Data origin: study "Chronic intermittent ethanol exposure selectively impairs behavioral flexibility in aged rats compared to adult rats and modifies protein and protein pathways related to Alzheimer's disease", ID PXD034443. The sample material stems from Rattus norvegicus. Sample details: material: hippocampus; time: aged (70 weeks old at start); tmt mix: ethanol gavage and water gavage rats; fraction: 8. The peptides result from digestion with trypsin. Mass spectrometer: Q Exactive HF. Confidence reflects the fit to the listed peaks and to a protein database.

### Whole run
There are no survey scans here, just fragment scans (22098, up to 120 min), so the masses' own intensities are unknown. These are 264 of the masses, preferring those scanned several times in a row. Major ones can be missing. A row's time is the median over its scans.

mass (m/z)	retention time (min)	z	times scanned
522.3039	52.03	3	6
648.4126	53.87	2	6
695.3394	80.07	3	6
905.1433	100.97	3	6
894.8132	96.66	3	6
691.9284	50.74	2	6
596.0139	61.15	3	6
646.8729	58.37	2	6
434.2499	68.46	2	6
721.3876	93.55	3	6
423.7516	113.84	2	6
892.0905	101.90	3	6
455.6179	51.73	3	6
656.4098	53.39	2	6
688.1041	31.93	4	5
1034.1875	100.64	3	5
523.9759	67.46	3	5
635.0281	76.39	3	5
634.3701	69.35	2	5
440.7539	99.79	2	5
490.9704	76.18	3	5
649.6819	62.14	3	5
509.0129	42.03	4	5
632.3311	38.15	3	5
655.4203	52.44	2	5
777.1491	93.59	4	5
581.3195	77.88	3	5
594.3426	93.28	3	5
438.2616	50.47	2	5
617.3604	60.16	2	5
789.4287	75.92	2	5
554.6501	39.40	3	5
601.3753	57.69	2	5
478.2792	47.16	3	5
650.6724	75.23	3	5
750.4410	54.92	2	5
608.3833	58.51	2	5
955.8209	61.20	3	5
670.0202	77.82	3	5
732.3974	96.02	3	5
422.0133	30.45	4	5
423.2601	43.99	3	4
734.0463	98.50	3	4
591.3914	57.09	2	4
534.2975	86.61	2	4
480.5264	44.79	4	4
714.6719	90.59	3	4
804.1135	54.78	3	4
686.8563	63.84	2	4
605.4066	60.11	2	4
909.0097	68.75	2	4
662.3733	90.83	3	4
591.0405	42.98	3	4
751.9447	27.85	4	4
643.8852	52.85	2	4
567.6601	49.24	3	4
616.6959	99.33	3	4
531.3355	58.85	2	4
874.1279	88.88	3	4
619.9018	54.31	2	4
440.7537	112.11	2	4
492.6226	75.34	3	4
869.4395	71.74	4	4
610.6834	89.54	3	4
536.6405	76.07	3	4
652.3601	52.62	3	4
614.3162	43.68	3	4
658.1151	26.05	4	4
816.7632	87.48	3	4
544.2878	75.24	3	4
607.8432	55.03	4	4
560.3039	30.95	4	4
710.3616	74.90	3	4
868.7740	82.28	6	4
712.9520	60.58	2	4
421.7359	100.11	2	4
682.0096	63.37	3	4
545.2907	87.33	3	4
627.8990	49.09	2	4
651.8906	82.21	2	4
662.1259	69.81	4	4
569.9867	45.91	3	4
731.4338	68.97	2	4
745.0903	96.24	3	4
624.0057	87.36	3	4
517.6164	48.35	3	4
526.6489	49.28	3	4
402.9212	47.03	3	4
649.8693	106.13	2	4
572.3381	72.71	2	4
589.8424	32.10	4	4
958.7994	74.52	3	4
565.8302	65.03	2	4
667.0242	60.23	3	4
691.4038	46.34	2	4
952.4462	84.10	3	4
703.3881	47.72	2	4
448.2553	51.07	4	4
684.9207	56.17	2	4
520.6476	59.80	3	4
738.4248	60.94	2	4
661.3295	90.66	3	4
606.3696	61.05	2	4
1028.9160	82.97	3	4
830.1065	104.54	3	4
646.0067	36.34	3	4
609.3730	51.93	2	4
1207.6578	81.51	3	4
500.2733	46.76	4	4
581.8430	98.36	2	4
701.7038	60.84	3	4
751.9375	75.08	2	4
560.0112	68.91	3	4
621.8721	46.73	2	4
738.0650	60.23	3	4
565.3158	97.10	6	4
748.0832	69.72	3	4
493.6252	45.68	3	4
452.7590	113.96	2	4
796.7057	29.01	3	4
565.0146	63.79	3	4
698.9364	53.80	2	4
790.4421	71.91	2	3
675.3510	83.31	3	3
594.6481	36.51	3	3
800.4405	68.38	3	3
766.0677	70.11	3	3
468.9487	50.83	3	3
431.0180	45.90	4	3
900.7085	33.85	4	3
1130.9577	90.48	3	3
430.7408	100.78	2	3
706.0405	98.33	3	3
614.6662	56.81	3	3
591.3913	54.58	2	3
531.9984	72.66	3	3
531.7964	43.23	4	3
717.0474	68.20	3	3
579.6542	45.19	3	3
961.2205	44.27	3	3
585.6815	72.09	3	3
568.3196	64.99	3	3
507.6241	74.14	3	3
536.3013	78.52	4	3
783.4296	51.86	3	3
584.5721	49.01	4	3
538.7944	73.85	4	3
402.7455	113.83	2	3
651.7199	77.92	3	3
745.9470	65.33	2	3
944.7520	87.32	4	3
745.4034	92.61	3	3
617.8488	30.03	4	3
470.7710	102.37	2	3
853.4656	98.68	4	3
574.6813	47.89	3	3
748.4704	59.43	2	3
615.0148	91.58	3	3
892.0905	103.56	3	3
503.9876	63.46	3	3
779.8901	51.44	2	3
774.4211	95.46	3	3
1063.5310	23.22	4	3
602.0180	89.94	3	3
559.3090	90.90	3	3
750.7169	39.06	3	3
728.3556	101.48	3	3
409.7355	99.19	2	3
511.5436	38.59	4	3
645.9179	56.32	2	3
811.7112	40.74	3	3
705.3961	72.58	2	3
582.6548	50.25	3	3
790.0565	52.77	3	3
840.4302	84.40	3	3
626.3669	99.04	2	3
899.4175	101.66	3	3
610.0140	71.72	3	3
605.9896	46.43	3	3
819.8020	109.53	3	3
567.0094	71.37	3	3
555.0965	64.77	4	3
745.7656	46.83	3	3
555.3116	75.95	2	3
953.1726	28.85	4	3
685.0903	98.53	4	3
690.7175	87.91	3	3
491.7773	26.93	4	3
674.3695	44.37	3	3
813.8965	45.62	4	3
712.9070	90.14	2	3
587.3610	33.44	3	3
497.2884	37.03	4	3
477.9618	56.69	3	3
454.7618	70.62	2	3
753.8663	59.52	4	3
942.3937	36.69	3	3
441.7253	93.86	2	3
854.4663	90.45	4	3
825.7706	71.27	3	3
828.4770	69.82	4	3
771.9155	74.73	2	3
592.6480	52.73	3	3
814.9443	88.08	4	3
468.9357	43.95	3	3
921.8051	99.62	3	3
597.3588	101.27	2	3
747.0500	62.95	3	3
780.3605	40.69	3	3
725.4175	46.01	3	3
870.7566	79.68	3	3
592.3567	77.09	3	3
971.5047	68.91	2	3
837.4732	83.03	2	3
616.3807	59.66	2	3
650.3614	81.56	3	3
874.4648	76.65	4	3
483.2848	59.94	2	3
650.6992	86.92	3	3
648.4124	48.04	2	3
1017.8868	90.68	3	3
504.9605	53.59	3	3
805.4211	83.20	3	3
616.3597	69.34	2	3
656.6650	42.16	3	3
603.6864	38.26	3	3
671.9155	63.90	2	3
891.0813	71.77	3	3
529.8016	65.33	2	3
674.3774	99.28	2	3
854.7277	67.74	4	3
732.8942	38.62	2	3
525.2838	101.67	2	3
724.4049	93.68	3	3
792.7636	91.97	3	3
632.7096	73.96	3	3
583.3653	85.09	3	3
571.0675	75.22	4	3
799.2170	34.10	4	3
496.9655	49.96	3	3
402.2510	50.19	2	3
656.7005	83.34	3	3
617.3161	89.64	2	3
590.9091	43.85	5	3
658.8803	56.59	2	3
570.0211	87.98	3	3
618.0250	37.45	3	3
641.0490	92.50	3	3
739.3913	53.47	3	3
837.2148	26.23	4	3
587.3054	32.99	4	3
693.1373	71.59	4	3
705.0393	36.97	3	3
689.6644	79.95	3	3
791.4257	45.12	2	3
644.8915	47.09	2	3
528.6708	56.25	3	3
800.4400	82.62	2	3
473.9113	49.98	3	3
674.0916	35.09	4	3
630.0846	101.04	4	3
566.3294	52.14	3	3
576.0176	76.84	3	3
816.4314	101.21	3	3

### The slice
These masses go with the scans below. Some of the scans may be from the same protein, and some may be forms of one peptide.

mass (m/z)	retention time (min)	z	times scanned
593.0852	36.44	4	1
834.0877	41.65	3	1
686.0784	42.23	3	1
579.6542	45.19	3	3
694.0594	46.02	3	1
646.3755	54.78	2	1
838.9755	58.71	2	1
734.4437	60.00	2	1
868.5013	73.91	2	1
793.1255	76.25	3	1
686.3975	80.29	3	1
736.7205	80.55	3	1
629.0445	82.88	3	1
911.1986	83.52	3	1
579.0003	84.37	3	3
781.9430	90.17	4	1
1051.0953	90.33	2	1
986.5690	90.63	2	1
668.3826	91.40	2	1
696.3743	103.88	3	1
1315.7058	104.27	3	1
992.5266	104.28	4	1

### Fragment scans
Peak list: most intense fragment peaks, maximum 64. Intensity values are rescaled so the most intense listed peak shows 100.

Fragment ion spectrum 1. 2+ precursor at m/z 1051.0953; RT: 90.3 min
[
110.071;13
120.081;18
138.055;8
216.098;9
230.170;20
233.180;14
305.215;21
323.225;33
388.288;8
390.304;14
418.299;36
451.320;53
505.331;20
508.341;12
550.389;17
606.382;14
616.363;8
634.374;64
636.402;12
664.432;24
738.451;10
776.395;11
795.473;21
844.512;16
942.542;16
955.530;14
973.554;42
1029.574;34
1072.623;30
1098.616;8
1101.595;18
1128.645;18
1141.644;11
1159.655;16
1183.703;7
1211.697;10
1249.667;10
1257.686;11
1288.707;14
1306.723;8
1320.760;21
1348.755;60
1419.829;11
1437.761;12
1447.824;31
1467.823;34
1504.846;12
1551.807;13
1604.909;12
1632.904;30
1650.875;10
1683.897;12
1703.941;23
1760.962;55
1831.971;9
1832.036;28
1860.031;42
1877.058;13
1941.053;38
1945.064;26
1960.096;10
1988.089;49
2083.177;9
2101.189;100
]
Peak assignments: {"y1 +K[+304.2071]": 451.320, "y2 +V": 550.389, "y3 +N": 664.432, "y4 +M": 795.473, "y5 +F": 942.542, "y6 +S": 1029.574, "y7 +V": 1128.645, "y8 +E": 1257.686, "y10 +PL": 1467.823, "y12 +SE": 1683.897, "b1 +[+304.2071]-L": 418.299, "b2 +S": 505.331, "b3 +E": 634.374, "b5 +PL": 844.512, "b6 +E": 973.554, "b7 +V": 1072.623, "b8 +S": 1159.655, "b9 +F": 1306.723, "b10 +M": 1437.761, "b11 +N": 1551.807, "b12 +V": 1650.875, "b3-18": 616.363, "b8-18": 1141.644, "b9-18": 1288.707, "a1": 390.304, "a3": 606.382, "parent": 2101.189, "immonium F": 120.081, "whole tag": 305.215}
ID: [+304.2071]-LSEPLEVSFMNVK[+304.2071]
ID confidence: 99%
Could also be: none

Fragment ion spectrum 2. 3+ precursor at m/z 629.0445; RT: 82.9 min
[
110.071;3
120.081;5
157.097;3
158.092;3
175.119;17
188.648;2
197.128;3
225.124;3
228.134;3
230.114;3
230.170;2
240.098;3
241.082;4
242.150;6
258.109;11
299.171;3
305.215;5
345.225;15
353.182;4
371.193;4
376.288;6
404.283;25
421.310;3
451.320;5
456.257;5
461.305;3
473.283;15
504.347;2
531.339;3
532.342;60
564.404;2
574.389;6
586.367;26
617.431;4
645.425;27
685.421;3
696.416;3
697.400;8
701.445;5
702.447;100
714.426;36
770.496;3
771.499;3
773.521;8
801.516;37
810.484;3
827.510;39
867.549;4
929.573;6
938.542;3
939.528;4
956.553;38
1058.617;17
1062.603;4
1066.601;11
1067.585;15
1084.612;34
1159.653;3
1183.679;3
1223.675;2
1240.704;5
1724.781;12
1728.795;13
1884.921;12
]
Peak assignments: {"y1 +R": 175.119, "y3 +GL": 345.225, "y4 +Q": 473.283, "y5 +L": 586.367, "y6 +Q": 714.426, "y7 +L": 827.510, "y8 +E": 956.553, "y9 +Q": 1084.612, "y10 +V": 1183.679, "y11 +G": 1240.704, "b1 +[+304.2071]-V": 404.283, "b2 +Q": 532.342, "b3 +L": 645.425, "b4 +G": 702.447, "b5 +V": 801.516, "b6 +Q": 929.573, "b7 +E": 1058.617, "y1-17": 158.092, "y4-17": 456.257, "y6-17": 697.400, "y7-17": 810.484, "y8-18": 938.542, "y8-17": 939.528, "y9-18": 1066.601, "y9-17": 1067.585, "y11-17": 1223.675, "b4-17": 685.421, "a1": 376.288, "a2": 504.347, "a3": 617.431, "a5": 773.521, "int(GV)": 157.097, "int(VQ)": 228.134, "int(QE-28)": 230.114, "int(QE-18)": 240.098, "int(QL)": 242.150, "int(QE)": 258.109, "int(QLG)": 299.171, "int(QEL-18)": 353.182, "int(QEL)": 371.193, "whole tag": 305.215}
ID: [+304.2071]-VQLGVQELQLQGLR
ID confidence: 99%
Could also be: none

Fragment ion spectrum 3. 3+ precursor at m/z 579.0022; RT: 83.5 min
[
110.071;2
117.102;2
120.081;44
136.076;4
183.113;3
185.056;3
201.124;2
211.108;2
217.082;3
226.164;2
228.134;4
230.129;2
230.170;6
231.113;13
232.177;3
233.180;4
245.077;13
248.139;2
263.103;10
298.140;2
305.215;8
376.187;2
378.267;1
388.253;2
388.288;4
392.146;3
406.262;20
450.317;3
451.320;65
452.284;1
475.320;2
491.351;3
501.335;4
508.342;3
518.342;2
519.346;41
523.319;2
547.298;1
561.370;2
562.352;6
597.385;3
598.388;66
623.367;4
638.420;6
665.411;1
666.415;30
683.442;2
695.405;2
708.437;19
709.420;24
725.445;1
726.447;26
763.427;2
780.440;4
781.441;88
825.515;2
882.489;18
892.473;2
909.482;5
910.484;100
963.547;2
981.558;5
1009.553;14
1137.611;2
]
Peak assignments: {"y1 +K[+304.2071]": 451.320, "y1(2+)": 226.164, "y2 +F": 598.388, "y3 +Q": 726.447, "y4 +V": 825.515, "b1 +[+304.2071]-T": 406.262, "b2 +L": 519.346, "b3 +F": 666.415, "b4 +D": 781.441, "b5 +E": 910.484, "b6 +V": 1009.553, "b7 +Q": 1137.611, "y3-18": 708.437, "y3-17": 709.420, "b2-18": 501.335, "b4-18": 763.427, "b5-18": 892.473, "a1": 378.267, "a2": 491.351, "a3": 638.420, "a5": 882.489, "a6": 981.558, "int(DE-28)": 217.082, "int(VQ)": 228.134, "int(DE)": 245.077, "int(FD)": 263.103, "int(LFD)": 376.187, "int(FDE)": 392.146, "immonium F": 120.081, "whole tag": 305.215}
ID: [+304.2071]-TLFDEVQFK[+304.2071]
ID confidence: 99%
Could also be: none

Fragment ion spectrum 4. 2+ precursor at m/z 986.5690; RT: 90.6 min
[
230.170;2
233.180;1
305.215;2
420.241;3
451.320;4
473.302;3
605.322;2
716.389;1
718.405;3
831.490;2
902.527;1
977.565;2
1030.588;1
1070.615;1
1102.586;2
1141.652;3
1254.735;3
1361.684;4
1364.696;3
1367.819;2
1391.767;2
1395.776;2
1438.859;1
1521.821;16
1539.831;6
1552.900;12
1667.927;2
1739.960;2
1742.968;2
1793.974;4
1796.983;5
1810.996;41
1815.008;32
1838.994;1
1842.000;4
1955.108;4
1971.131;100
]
Peak assignments: {"y1 +K[+304.2071]": 451.320, "y3 +QD[+21.9819]": 716.389, "y6 +QLI": 1070.615, "y7 +A": 1141.652, "y8 +L": 1254.735, "y9 +L": 1367.819, "y10 +A": 1438.859, "y11 +N": 1552.900, "b1 +[+304.2071]-D": 420.241, "b3 +NA": 605.322, "b4 +L": 718.405, "b5 +L": 831.490, "b6 +A": 902.527, "b7 +Q": 1030.588, "b11": 1521.821, "parent-18(2+)": 977.565, "whole tag": 305.215}
ID: [+304.2071]-DNALLAQLIQDK[+304.2071] plus a sodium ion in place of a proton (+21.982 Da), site not determined
ID confidence: 90%
Could also be: none

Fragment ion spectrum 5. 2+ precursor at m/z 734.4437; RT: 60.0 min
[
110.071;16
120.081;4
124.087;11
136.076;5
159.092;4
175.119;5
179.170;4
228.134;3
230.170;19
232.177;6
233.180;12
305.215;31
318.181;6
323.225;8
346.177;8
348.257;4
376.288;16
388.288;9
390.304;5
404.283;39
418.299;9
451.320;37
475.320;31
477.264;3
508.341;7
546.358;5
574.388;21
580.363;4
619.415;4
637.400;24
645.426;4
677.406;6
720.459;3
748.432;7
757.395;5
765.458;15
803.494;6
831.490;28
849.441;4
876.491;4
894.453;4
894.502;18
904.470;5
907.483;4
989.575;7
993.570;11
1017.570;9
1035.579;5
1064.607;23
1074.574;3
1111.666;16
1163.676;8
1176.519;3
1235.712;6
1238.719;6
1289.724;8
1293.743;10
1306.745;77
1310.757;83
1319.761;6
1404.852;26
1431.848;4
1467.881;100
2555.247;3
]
Peak assignments: {"y1 +K[+304.2071]": 451.320, "y2 +W": 637.400, "y3 +Q": 765.458, "y4 +E": 894.502, "y5 +V": 993.570, "y6 +A": 1064.607, "b1 +[+304.2071]-V": 404.283, "b2 +A": 475.320, "b3 +V": 574.388, "b5 +EQ": 831.490, "b6 +W": 1017.570, "y3-17": 748.432, "y4-18": 876.491, "a1": 376.288, "a5": 803.494, "a6": 989.575, "parent": 1467.881, "immonium W": 159.092, "whole tag": 305.215}
ID: [+304.2071]-VAVEQWK[+304.2071]
ID confidence: 99%
Could also be: none

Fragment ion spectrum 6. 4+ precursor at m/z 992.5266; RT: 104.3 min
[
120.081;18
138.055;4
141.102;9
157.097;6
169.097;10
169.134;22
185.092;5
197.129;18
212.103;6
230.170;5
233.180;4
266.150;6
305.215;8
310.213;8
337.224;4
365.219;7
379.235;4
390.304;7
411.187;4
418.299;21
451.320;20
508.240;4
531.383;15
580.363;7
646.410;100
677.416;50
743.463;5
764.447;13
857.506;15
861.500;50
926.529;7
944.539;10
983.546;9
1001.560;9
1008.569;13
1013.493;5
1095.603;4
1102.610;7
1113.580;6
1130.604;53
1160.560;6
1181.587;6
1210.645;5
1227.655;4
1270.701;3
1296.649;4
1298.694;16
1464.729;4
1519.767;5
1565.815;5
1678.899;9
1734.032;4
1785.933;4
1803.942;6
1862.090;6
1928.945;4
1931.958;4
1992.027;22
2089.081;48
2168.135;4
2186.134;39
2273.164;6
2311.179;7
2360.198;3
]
Peak assignments: no ion series assigned
ID: no reliable match

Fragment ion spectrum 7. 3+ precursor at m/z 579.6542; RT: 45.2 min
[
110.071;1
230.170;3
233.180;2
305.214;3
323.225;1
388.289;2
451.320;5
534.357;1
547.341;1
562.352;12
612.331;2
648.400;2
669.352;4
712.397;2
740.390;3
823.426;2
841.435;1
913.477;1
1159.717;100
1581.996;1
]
Peak assignments: {"y1 +K[+304.2071]": 451.320, "y3 +NM[+15.9949]": 712.397, "b3 +[+304.2071]-SGY": 612.331, "b4 +G": 669.352, "b5 +A": 740.390, "b6 +T": 841.435, "y2-64": 534.357, "y3-64": 648.400, "b6-18": 823.426, "whole tag": 305.214}
ID: [+304.2071]-SGYGATALNM[+15.9949]K[+304.2071]
ID confidence: 90%
Could also be: none

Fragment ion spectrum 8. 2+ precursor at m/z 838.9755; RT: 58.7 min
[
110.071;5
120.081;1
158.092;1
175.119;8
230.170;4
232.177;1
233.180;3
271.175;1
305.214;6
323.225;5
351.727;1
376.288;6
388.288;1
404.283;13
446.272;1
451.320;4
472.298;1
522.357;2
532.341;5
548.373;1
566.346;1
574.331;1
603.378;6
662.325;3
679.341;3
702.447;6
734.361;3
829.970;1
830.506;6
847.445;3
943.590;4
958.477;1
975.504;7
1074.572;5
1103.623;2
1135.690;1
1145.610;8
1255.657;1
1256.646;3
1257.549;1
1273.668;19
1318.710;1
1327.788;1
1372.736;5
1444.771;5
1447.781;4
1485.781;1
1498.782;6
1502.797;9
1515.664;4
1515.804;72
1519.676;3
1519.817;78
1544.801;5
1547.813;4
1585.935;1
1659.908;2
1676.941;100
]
Peak assignments: {"y1 +R": 175.119, "y4 +SAL": 446.272, "y5 +Q": 574.331, "y6 +C[+57.0215]": 734.361, "y7 +L": 847.445, "y8 +Q": 975.504, "y9 +V": 1074.572, "y10 +A": 1145.610, "y11 +Q": 1273.668, "b1 +[+304.2071]-V": 404.283, "b2 +Q": 532.341, "b3 +A": 603.378, "b4 +V": 702.447, "b5 +Q": 830.506, "b6 +L": 943.590, "b7 +C[+57.0215]": 1103.623, "b9 +QS": 1318.710, "y1-17": 158.092, "y2-17": 271.175, "y8-17": 958.477, "y11-18": 1255.657, "y11-17": 1256.646, "a1": 376.288, "parent-18(2+)": 829.970, "parent": 1676.941, "whole tag": 305.214}
ID: [+304.2071]-VQAVQLC[+57.0215]QSALR
ID confidence: 99%
Could also be: none

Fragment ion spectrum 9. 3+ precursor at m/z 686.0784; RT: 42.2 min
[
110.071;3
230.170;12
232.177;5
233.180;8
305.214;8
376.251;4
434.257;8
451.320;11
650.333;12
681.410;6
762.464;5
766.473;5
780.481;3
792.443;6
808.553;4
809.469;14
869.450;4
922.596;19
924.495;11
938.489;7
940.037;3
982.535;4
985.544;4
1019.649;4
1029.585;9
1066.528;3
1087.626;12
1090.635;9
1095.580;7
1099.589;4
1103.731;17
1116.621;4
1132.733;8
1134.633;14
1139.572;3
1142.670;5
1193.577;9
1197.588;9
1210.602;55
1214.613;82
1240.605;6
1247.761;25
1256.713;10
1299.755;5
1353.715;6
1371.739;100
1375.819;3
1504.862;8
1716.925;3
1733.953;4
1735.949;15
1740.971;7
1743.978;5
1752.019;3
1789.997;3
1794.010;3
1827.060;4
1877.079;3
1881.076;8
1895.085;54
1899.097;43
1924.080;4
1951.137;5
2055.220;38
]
Peak assignments: {"y1 +K[+304.2071]": 451.320, "y3 +ET": 681.410, "y4 +Q": 809.469, "y5 +D": 924.495, "y7 +PL": 1134.633, "b1 +[+304.2071]-A": 376.251, "b2 +K[+304.2071]": 808.553, "b3 +N": 922.596, "b4 +P": 1019.649, "b5 +L": 1132.733, "b6 +D": 1247.761, "b7 +Q": 1375.819, "b8 +E": 1504.862, "y4-17": 792.443, "y7-18": 1116.621, "whole tag": 305.214}
ID: [+304.2071]-AK[+304.2071]NPLDQETK[+304.2071]
ID confidence: 99%
Could also be: none

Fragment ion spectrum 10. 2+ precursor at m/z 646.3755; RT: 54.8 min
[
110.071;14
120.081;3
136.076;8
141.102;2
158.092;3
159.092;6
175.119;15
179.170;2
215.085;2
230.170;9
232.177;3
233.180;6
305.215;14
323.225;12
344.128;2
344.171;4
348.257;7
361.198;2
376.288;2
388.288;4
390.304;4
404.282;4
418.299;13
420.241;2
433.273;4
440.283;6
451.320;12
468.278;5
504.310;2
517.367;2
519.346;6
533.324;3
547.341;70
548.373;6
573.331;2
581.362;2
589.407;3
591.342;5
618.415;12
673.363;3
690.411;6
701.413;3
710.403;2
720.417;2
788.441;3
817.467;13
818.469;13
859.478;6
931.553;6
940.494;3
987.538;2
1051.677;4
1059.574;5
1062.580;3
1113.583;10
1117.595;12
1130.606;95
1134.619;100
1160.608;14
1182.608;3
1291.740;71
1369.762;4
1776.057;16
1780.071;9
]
Peak assignments: {"y1 +R": 175.119, "y2 +W": 361.198, "y5 +VQL": 701.413, "y6 +S": 788.441, "y7 +A": 859.478, "b1 +[+304.2071]-Q": 433.273, "b2 +A": 504.310, "b3 +S": 591.342, "b4 +V": 690.411, "b5 +Q": 818.469, "b6 +L": 931.553, "y1-17": 158.092, "y2-17": 344.171, "b3-18": 573.331, "parent": 1291.740, "immonium W": 159.092, "whole tag": 305.215}
ID: [+304.2071]-QASVQLWR
ID confidence: 90%
Could also be: none

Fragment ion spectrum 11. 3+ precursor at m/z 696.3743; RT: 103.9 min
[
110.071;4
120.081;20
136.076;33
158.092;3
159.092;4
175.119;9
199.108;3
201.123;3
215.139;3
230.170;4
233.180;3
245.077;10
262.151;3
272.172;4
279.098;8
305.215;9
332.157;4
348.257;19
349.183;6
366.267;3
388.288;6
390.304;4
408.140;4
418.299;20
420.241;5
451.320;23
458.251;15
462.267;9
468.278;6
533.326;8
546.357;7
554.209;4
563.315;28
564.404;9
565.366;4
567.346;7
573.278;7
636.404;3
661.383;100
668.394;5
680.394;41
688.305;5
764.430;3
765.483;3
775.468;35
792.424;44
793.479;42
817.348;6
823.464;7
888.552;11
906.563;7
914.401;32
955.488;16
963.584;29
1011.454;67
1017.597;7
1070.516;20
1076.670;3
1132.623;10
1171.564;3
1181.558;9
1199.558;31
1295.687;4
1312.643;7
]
Peak assignments: {"y1 +R": 175.119, "y2 +S": 262.151, "y3 +S": 349.183, "y4 +I": 462.267, "y5 +T": 563.315, "y7 +LV": 775.468, "y8 +L": 888.552, "y9 +E": 1017.597, "y10 +D": 1132.623, "y11 +Y": 1295.687, "b1 +[+304.2071]-L": 418.299, "b2 +Q": 546.357, "b3 +D": 661.383, "b4 +M": 792.424, "b5 +Y": 955.488, "b6 +D": 1070.516, "b7 +E": 1199.558, "b8 +L": 1312.643, "y1-17": 158.092, "y3-17": 332.157, "b7-18": 1181.558, "a1": 390.304, "a4": 764.430, "a7": 1171.564, "int(VT)": 201.123, "int(TI)": 215.139, "int(DE)": 245.077, "int(YD)": 279.098, "int(YDE)": 408.140, "immonium Y": 136.076, "whole tag": 305.215}
ID: [+304.2071]-LQDMYDELLVTISSR
ID confidence: 99%
Could also be: none

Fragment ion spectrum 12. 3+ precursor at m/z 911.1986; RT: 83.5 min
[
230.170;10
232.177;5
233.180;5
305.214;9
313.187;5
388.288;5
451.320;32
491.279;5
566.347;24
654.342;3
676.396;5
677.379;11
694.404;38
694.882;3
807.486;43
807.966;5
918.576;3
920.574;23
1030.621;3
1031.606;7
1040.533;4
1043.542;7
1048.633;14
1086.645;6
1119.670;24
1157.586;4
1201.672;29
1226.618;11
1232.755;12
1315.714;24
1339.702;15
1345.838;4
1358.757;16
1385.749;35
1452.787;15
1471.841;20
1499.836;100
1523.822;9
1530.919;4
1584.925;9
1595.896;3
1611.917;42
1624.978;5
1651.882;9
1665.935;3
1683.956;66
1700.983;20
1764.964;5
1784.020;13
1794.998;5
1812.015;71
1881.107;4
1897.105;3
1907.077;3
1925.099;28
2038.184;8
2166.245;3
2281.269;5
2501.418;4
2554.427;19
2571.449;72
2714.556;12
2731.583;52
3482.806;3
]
Peak assignments: {"y1 +K[+304.2071]": 451.320, "y2 +D": 566.347, "y3 +Q": 694.404, "y4 +I": 807.486, "y5 +L": 920.574, "y6 +Q": 1048.633, "y7 +A": 1119.670, "y8 +L": 1232.755, "y9 +L": 1345.838, "y11 +NA": 1530.919, "b2 +[+304.2071]-GE": 491.279, "b3 +Y": 654.342, "b4 +K[+304.2071]": 1086.645, "b5 +D": 1201.672, "b6 +N": 1315.714, "b8 +AL": 1499.836, "b10 +LA": 1683.956, "b11 +Q": 1812.015, "b12 +L": 1925.099, "b13 +I": 2038.184, "b14 +Q": 2166.245, "b15 +D": 2281.269, "y3-18": 676.396, "y3-17": 677.379, "y6-18": 1030.621, "y6-17": 1031.606, "b9-17": 1595.896, "b10-18": 1665.935, "b11-17": 1794.998, "b12-18": 1907.077, "a8": 1471.841, "a11": 1784.020, "a12": 1897.105, "parent": 2731.583, "int(LAQ)": 313.187, "whole tag": 305.214}
ID: [+304.2071]-GEYK[+304.2071]DNALLAQLIQDK[+304.2071]
ID confidence: 99%
Could also be: none

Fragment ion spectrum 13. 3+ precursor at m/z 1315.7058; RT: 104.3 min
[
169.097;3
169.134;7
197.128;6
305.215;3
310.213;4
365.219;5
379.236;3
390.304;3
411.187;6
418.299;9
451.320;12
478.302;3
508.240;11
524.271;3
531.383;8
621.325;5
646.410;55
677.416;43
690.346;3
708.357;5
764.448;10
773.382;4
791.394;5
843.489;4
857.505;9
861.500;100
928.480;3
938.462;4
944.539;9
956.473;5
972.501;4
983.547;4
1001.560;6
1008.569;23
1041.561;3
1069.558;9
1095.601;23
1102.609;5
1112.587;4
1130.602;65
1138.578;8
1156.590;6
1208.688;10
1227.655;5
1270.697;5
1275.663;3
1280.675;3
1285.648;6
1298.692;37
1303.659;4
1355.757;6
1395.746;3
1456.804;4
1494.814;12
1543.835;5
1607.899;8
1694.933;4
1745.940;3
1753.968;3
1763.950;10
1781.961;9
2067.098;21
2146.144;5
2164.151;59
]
Peak assignments: {"y1 +K[+304.2071]": 451.320, "y3 +PE": 677.416, "y4 +S": 764.448, "y5 +P": 861.500, "y6 +F": 1008.569, "y7 +S": 1095.601, "y8 +L": 1208.688, "y9 +F": 1355.757, "y10 +T": 1456.804, "y11 +S": 1543.835, "y16": 2067.098, "y17 +P": 2164.151, "b1 +[+304.2071]-I": 418.299, "b2 +L": 531.383, "b3 +D": 646.410, "b5 +PN": 857.505, "b6 +S": 944.539, "b7 +G": 1001.560, "b8 +E": 1130.602, "b9 +P": 1227.655, "b10 +A": 1298.692, "b11 +P": 1395.746, "b12 +V": 1494.814, "b13 +L": 1607.899, "b14 +S": 1694.933, "b15 +S": 1781.961, "y5-18": 843.489, "y14-17(2+)": 928.480, "y17-18": 2146.144, "b7-18": 983.547, "b8-18": 1112.587, "b10-18": 1280.675, "b15-18": 1763.950, "a1": 390.304, "a8": 1102.609, "a10": 1270.697, "a15": 1753.968, "int(PA)": 169.097, "int(PV-28)": 169.134, "int(PV)": 197.128, "int(PVL)": 310.213, "int(PAPV)": 365.219, "int(PPTD)": 411.187, "int(PAPVL)": 478.302, "int(PPPTD)": 508.240, "int(PPTDL)": 524.271, "int(PPPTDL)": 621.325, "whole tag": 305.215}
ID: [+304.2071]-ILDPNSGEPAPVLSSPPPTDLSTFLSFPSPEK[+304.2071]
ID confidence: 99%
Could also be: none

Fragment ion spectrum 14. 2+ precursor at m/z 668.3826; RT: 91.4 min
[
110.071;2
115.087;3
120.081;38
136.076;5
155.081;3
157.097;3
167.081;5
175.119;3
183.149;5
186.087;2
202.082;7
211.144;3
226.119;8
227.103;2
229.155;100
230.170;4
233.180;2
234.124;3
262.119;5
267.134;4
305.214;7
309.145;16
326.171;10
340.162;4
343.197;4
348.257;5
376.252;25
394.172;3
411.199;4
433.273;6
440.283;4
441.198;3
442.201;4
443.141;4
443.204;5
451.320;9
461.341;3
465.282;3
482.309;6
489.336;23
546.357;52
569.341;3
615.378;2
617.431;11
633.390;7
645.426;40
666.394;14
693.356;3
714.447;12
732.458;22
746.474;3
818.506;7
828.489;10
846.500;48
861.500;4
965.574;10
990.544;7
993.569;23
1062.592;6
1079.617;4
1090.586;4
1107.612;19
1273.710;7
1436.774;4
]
Peak assignments: {"y2 +PL": 229.155, "y3 +N": 343.197, "b1 +[+304.2071]-A": 376.252, "b2 +I": 489.336, "b3 +G": 546.357, "b4 +V": 645.426, "b5 +S": 732.458, "b6 +N": 846.500, "b7 +F": 993.569, "b8 +N": 1107.612, "y2-18": 211.144, "y3-17": 326.171, "b5-18": 714.447, "b6-18": 828.489, "b8-17": 1090.586, "a1": 348.257, "a2": 461.341, "a4": 617.431, "a6": 818.506, "a7": 965.574, "a8": 1079.617, "int(GV)": 157.097, "int(SN)": 202.082, "int(NF-28)": 234.124, "int(NF)": 262.119, "immonium F": 120.081, "whole tag": 305.214}
ID: [+304.2071]-AIGVSNFNPL
ID confidence: 99%
Could also be: none

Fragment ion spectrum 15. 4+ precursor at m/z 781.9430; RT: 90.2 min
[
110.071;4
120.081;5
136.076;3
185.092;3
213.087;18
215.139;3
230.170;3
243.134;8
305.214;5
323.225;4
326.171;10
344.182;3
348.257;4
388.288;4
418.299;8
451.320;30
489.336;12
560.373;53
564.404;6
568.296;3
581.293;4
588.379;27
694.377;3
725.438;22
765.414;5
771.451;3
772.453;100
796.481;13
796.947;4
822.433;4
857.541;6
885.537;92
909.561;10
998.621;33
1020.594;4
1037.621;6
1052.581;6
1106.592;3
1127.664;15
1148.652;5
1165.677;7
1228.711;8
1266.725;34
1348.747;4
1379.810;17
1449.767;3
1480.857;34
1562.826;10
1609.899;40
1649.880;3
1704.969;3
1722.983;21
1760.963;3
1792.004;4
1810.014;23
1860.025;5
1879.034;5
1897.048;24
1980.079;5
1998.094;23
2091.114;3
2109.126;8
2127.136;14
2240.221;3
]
Peak assignments: {"y1 +K[+304.2071]": 451.320, "y2 +H": 588.379, "y3 +H": 725.438, "y4 +A": 796.481, "y5 +L": 909.561, "y6 +Q": 1037.621, "y7 +Q": 1165.677, "y8 +T": 1266.725, "y9 +I": 1379.810, "y10 +T": 1480.857, "y11 +E": 1609.899, "y12 +L": 1722.983, "y13 +S": 1810.014, "y14 +S": 1897.048, "y15 +T": 1998.094, "y16 +E": 2127.136, "y17 +L": 2240.221, "b1 +[+304.2071]-L": 418.299, "b2 +A": 489.336, "b3 +A": 560.373, "b5 +PD": 772.453, "b6 +L": 885.537, "b7 +L": 998.621, "b8 +E": 1127.664, "b9 +T": 1228.711, "y6-17": 1020.594, "y7-17": 1148.652, "y11-17(2+)": 796.947, "y12-18": 1704.969, "y13-18": 1792.004, "y14-18": 1879.034, "y15-18": 1980.079, "y16-18": 2109.126, "a6": 857.541, "int(PD-28)": 185.092, "int(PD)": 213.087, "int(TI)": 215.139, "int(LE)": 243.134, "int(PDL)": 326.171, "int(LET)": 344.182, "int(PDLLE)": 568.296, "immonium H": 110.071, "whole tag": 305.214}
ID: [+304.2071]-LAAPDLLETSSLETITQQLAHHK[+304.2071]
ID confidence: 99%
Could also be: none

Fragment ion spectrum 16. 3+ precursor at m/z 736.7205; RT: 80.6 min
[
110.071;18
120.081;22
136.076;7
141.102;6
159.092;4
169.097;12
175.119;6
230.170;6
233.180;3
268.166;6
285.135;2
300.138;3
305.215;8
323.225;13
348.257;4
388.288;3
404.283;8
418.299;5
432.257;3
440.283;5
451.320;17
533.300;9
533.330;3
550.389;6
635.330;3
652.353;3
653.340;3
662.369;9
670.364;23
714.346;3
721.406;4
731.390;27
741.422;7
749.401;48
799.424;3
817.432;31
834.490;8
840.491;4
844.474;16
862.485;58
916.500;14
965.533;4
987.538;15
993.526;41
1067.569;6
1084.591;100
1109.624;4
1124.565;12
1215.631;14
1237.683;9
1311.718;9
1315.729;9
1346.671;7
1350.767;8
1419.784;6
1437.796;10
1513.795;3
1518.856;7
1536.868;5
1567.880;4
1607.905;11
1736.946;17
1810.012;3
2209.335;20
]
Peak assignments: {"y1 +R": 175.119, "y4 +VAS": 432.257, "y5 +T": 533.300, "y6 +H": 670.364, "y7 +F": 817.432, "y8 +V": 916.500, "y9 +A": 987.538, "y10 +P": 1084.591, "y11 +M": 1215.631, "y12 +M": 1346.671, "b1 +[+304.2071]-V": 404.283, "b2 +E": 533.330, "b3 +E": 662.369, "b4 +S": 749.401, "b5 +L": 862.485, "b6 +M": 993.526, "b7 +M": 1124.565, "y6-18": 652.353, "y6-17": 653.340, "y7-18": 799.424, "y10-17": 1067.569, "b4-18": 731.390, "b5-18": 844.474, "a4": 721.406, "a5": 834.490, "a6": 965.533, "int(PA-28)": 141.102, "int(PA)": 169.097, "int(PAV)": 268.166, "int(FH)": 285.135, "int(MPA)": 300.138, "immonium H": 110.071, "immonium F": 120.081, "whole tag": 305.215}
ID: [+304.2071]-VEESLMMPAVFHTVASR
ID confidence: 99%
Could also be: none

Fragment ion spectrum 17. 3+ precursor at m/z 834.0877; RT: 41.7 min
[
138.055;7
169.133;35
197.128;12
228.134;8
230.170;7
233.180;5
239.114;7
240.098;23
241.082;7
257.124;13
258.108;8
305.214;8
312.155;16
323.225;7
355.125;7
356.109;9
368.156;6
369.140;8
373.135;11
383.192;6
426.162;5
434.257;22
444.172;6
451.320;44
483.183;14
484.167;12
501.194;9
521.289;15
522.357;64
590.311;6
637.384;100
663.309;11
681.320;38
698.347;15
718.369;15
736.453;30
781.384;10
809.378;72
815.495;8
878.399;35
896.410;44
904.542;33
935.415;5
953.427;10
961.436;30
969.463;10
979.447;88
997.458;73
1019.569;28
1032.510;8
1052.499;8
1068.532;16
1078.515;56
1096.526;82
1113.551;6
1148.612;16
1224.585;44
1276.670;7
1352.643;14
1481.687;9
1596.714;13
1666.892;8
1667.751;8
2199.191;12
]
Peak assignments: {"y1 +K[+304.2071]": 451.320, "y2 +A": 522.357, "y3 +D": 637.384, "y4 +V": 736.453, "y6 +AP": 904.542, "y7 +D": 1019.569, "y8 +E": 1148.612, "y9 +Q": 1276.670, "b1 +[+304.2071]-E": 434.257, "b2 +S": 521.289, "b3 +C[+57.0215]": 681.320, "b4 +Q": 809.378, "b5 +S": 896.410, "b6 +T": 997.458, "b7 +V": 1096.526, "b8 +Q": 1224.585, "b9 +Q": 1352.643, "b10 +E": 1481.687, "b11 +D": 1596.714, "b12 +A": 1667.751, "y5-18": 815.495, "b3-18": 663.309, "b5-18": 878.399, "b6-18": 979.447, "b7-18": 1078.515, "a4": 781.384, "a6": 969.463, "a7": 1068.532, "int(PV-28)": 169.133, "int(PV)": 197.128, "int(VQ)": 228.134, "int(QE-18)": 240.098, "int(QQ)": 257.124, "int(QE)": 258.108, "int(PVD)": 312.155, "int(QED-18)": 355.125, "int(QED)": 373.135, "int(DAPV)": 383.192, "int(QEDA)": 444.172, "int(QQED)": 501.194, "whole tag": 305.214}
ID: [+304.2071]-ESC[+57.0215]QSTVQQEDAPVDAK[+304.2071]
ID confidence: 99%
Could also be: none

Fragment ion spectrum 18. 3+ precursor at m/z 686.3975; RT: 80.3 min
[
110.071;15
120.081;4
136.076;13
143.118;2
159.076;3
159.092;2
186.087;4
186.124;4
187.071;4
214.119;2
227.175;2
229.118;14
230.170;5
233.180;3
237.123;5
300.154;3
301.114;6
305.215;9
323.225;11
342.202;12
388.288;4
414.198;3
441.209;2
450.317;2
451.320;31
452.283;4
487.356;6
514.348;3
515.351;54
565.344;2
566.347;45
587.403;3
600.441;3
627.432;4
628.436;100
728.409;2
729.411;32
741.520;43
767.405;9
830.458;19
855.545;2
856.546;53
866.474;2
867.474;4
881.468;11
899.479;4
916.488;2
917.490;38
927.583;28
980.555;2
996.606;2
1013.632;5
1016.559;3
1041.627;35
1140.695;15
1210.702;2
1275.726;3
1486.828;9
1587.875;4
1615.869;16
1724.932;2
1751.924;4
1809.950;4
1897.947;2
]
Peak assignments: {"y1 +K[+304.2071]": 451.320, "y2 +D": 566.347, "y3 +Y": 729.411, "y4 +T": 830.458, "y5 +S": 917.490, "y6 +V": 1016.559, "b2 +[+304.2071]-PI": 515.351, "b3 +L": 628.436, "b4 +L": 741.520, "b5 +D": 856.546, "b6 +A": 927.583, "b7 +N": 1041.627, "b8 +V": 1140.695, "y5-18": 899.479, "b9-17": 1210.702, "a2": 487.356, "a3": 600.441, "a7": 1013.632, "int(DA-28)": 159.076, "int(AN)": 186.087, "int(NV-28)": 186.124, "int(DA)": 187.071, "int(NV)": 214.119, "int(IL)": 227.175, "int(LD)": 229.118, "int(LDA)": 300.154, "int(DAN)": 301.114, "int(LLD)": 342.202, "int(LDAN)": 414.198, "immonium Y": 136.076, "whole tag": 305.215}
ID: [+304.2071]-PILLDANVSTYDK[+304.2071]
ID confidence: 99%
Could also be: none

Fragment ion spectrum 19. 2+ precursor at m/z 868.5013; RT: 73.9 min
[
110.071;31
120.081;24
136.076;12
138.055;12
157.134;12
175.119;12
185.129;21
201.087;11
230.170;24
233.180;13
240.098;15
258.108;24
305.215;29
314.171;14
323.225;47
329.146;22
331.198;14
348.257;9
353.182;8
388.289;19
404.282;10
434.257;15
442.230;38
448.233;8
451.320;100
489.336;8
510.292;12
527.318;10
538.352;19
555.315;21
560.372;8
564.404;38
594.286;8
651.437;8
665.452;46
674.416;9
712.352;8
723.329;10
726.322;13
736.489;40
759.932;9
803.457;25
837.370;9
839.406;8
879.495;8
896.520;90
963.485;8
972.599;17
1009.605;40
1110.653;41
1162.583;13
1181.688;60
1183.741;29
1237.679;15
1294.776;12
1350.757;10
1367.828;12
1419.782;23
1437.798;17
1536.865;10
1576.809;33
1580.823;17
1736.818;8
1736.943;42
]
Peak assignments: {"y1 +K[+304.2071]": 451.320, "y2 +L": 564.404, "y3 +T": 665.452, "y4 +A": 736.489, "y5 +C[+57.0215]": 896.520, "y6 +L": 1009.605, "y7 +T": 1110.653, "y8 +A": 1181.688, "y9 +I": 1294.776, "b2 +LA": 185.129, "b3 +E": 314.171, "b4 +Q": 442.230, "b5 +I": 555.315, "y5-17": 879.495, "a2": 157.134, "a5": 527.318, "int(AE)": 201.087, "int(EQ-18)": 240.098, "int(EQ)": 258.108, "int(AEQ)": 329.146, "whole tag": 305.215}
ID: LAEQIATLC[+57.0215]ATLK[+304.2071]
ID confidence: 99%
Could also be: none

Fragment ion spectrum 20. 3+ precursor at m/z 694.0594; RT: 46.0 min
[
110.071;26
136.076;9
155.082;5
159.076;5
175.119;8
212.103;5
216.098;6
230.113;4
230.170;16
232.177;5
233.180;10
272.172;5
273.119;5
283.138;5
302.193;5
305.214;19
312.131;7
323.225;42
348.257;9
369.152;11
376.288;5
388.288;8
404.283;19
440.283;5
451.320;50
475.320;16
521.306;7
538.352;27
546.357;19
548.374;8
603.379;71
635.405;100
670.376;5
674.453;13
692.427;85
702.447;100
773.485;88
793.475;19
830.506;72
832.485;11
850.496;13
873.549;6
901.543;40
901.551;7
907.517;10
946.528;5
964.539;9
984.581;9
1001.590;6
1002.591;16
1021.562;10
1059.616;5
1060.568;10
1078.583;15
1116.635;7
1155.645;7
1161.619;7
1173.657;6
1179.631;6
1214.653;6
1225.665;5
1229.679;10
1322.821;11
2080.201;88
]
Peak assignments: {"y1 +K[+304.2071]": 451.320, "y2 +S": 538.352, "y3 +P": 635.405, "y4 +G": 692.427, "y5 +T": 793.475, "y6 +G": 850.496, "y7 +G": 907.517, "y8 +G": 964.539, "y9 +G": 1021.562, "y10 +G": 1078.583, "y11 +T": 1179.631, "b1 +[+304.2071]-V": 404.283, "b2 +A": 475.320, "b3 +A": 546.357, "b4 +G": 603.379, "b5 +V": 702.447, "b6 +A": 773.485, "b7 +G": 830.506, "b8 +A": 901.543, "b9 +T": 1002.591, "b10 +G": 1059.616, "b11 +G": 1116.635, "b12 +G": 1173.657, "y6-18": 832.485, "y8-18": 946.528, "y10-18": 1060.568, "y11-18": 1161.619, "b9-18": 984.581, "b12-18": 1155.645, "a1": 376.288, "a5": 674.453, "a8": 873.549, "int(GP)": 155.082, "int(TG)": 159.076, "int(GAT-18)": 212.103, "int(TGG)": 216.098, "int(GAT)": 230.113, "int(TGGG)": 273.119, "whole tag": 305.214}
ID: [+304.2071]-VAAGVAGATGGGGGTGPSK[+304.2071]
ID confidence: 99%
Could also be: none

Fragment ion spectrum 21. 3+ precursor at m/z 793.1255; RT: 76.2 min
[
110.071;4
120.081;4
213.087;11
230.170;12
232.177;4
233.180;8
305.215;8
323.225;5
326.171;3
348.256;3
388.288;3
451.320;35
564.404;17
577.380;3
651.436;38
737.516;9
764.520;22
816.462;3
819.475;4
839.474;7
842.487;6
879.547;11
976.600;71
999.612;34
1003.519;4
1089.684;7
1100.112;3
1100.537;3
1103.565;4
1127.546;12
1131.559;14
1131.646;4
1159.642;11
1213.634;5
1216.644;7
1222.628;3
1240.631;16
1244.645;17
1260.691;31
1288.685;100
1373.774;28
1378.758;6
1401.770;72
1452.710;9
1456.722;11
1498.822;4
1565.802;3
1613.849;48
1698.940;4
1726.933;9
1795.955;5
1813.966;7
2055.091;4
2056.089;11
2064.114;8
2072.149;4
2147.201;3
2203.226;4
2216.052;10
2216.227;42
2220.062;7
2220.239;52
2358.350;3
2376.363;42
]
Peak assignments: {"y1 +K[+304.2071]": 451.320, "y2 +L": 564.404, "y3 +S": 651.436, "y4 +I": 764.520, "y5 +D": 879.547, "y6 +P": 976.600, "y7 +L": 1089.684, "y9 +C[+57.0215]E": 1378.758, "b1 +[+304.2071]-K[+304.2071]": 737.516, "b3 +FD": 999.612, "b4 +C[+57.0215]": 1159.642, "b5 +E": 1288.685, "b6 +L": 1401.770, "b7 +P": 1498.822, "b8 +D": 1613.849, "b9 +I": 1726.933, "b10 +S": 1813.966, "b10-18": 1795.955, "a4": 1131.646, "a5": 1260.691, "a6": 1373.774, "a9": 1698.940, "int(PD)": 213.087, "int(LPD)": 326.171, "immonium F": 120.081, "whole tag": 305.215}
ID: [+304.2071]-K[+304.2071]FDC[+57.0215]ELPDISLK[+304.2071]
ID confidence: 99%
Could also be: none

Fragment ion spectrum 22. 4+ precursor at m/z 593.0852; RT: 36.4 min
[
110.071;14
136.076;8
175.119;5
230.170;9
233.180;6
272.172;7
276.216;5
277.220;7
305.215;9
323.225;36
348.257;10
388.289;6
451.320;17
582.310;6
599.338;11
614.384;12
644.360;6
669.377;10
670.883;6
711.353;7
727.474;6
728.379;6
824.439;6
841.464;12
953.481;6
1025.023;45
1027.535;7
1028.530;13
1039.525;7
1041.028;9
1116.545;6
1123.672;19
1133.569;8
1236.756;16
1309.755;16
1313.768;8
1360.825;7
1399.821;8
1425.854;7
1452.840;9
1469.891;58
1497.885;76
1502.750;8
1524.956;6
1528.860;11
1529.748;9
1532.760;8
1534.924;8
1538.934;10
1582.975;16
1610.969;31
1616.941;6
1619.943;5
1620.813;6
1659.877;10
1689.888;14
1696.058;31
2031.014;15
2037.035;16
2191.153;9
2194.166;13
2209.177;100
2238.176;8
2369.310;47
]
Peak assignments: {"y1 +R": 175.119, "y2 +P": 272.172, "y5 +NGR": 599.338, "y6 +E": 728.379, "y7 +I": 841.464, "y9 +YE": 1133.569, "b5": 1123.672, "b6 +L": 1236.756, "b7 +Y": 1399.821, "b8 +E": 1528.860, "y5-17": 582.310, "y6-17": 711.353, "y7-17": 824.439, "y8-17": 953.481, "y9-17": 1116.545, "parent": 2369.310, "immonium Y": 136.076, "whole tag": 305.215}
ID: [+304.2071]-K[+304.2071]SQNGLYEIENGRPR
ID confidence: 99%
Could also be: none

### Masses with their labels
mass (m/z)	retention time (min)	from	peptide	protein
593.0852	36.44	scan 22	[+304.2071]-K[+304.2071]SQNGLYEIENGRPR	Nudt9
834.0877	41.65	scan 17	[+304.2071]-ESC[+57.0215]QSTVQQEDAPVDAK[+304.2071]	Rb1cc1
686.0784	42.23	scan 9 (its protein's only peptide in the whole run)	[+304.2071]-AK[+304.2071]NPLDQETK[+304.2071]	Ift140 (rests on one peptide)
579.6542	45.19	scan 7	[+304.2071]-SGYGATALNM[+15.9949]K[+304.2071]	Rtn4ip1
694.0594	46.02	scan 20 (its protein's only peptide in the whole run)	[+304.2071]-VAAGVAGATGGGGGTGPSK[+304.2071]	Cbx6 (rests on one peptide)
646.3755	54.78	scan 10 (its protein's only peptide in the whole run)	[+304.2071]-QASVQLWR	Trappc12 (rests on one peptide)
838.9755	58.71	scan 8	[+304.2071]-VQAVQLC[+57.0215]QSALR	Syne1
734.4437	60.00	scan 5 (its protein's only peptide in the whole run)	[+304.2071]-VAVEQWK[+304.2071]	Jakmip3 (rests on one peptide)
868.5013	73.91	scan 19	LAEQIATLC[+57.0215]ATLK[+304.2071]	Stxbp1
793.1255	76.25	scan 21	[+304.2071]-K[+304.2071]FDC[+57.0215]ELPDISLK[+304.2071]	Rb1cc1
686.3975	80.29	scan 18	[+304.2071]-PILLDANVSTYDK[+304.2071]	Stxbp1
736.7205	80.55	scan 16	[+304.2071]-VEESLMMPAVFHTVASR	Rb1cc1
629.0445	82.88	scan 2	[+304.2071]-VQLGVQELQLQGLR	Kifc2
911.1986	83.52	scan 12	[+304.2071]-GEYK[+304.2071]DNALLAQLIQDK[+304.2071]	Stxbp1
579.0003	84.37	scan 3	[+304.2071]-TLFDEVQFK[+304.2071]	Syne1
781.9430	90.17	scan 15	[+304.2071]-LAAPDLLETSSLETITQQLAHHK[+304.2071]	Syne1
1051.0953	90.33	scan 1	[+304.2071]-LSEPLEVSFMNVK[+304.2071]	Syne1
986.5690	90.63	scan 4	[+304.2071]-DNALLAQLIQDK[+304.2071] + a sodium ion in place of a proton (+21.982 Da) (site open)	Stxbp1
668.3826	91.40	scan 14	[+304.2071]-AIGVSNFNPL	Akr1b1
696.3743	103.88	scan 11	[+304.2071]-LQDMYDELLVTISSR	Syne1
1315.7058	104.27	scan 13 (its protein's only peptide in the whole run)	[+304.2071]-ILDPNSGEPAPVLSSPPPTDLSTFLSFPSPEK[+304.2071]	Rangap1 (rests on one peptide)
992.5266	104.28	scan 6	unassigned	-

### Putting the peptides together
- Scans 1, 3, 8, 11 and 15: 5 peptides of Spectrin repeat containing nuclear envelope protein 1 (Syne1, A0ABK0LEP2). These scans cover residues 721-733, 3933-3955, 5674-5685, 6566-6580 and 7605-7613 of its 8820 residues.
- Scans 4, 12, 18 and 19: 4 peptides of Syntaxin-binding protein 1 (Stxbp1, P61765). These scans cover residues 172-184, 193-208 and 392-404 of its 594 residues.
- Scans 16, 17 and 21: 3 peptides of RB1-inducible coiled-coil protein 1 (Rb1cc1, D3ZHK4). These scans cover residues 102-118, 280-296 and 568-579 of its 1588 residues.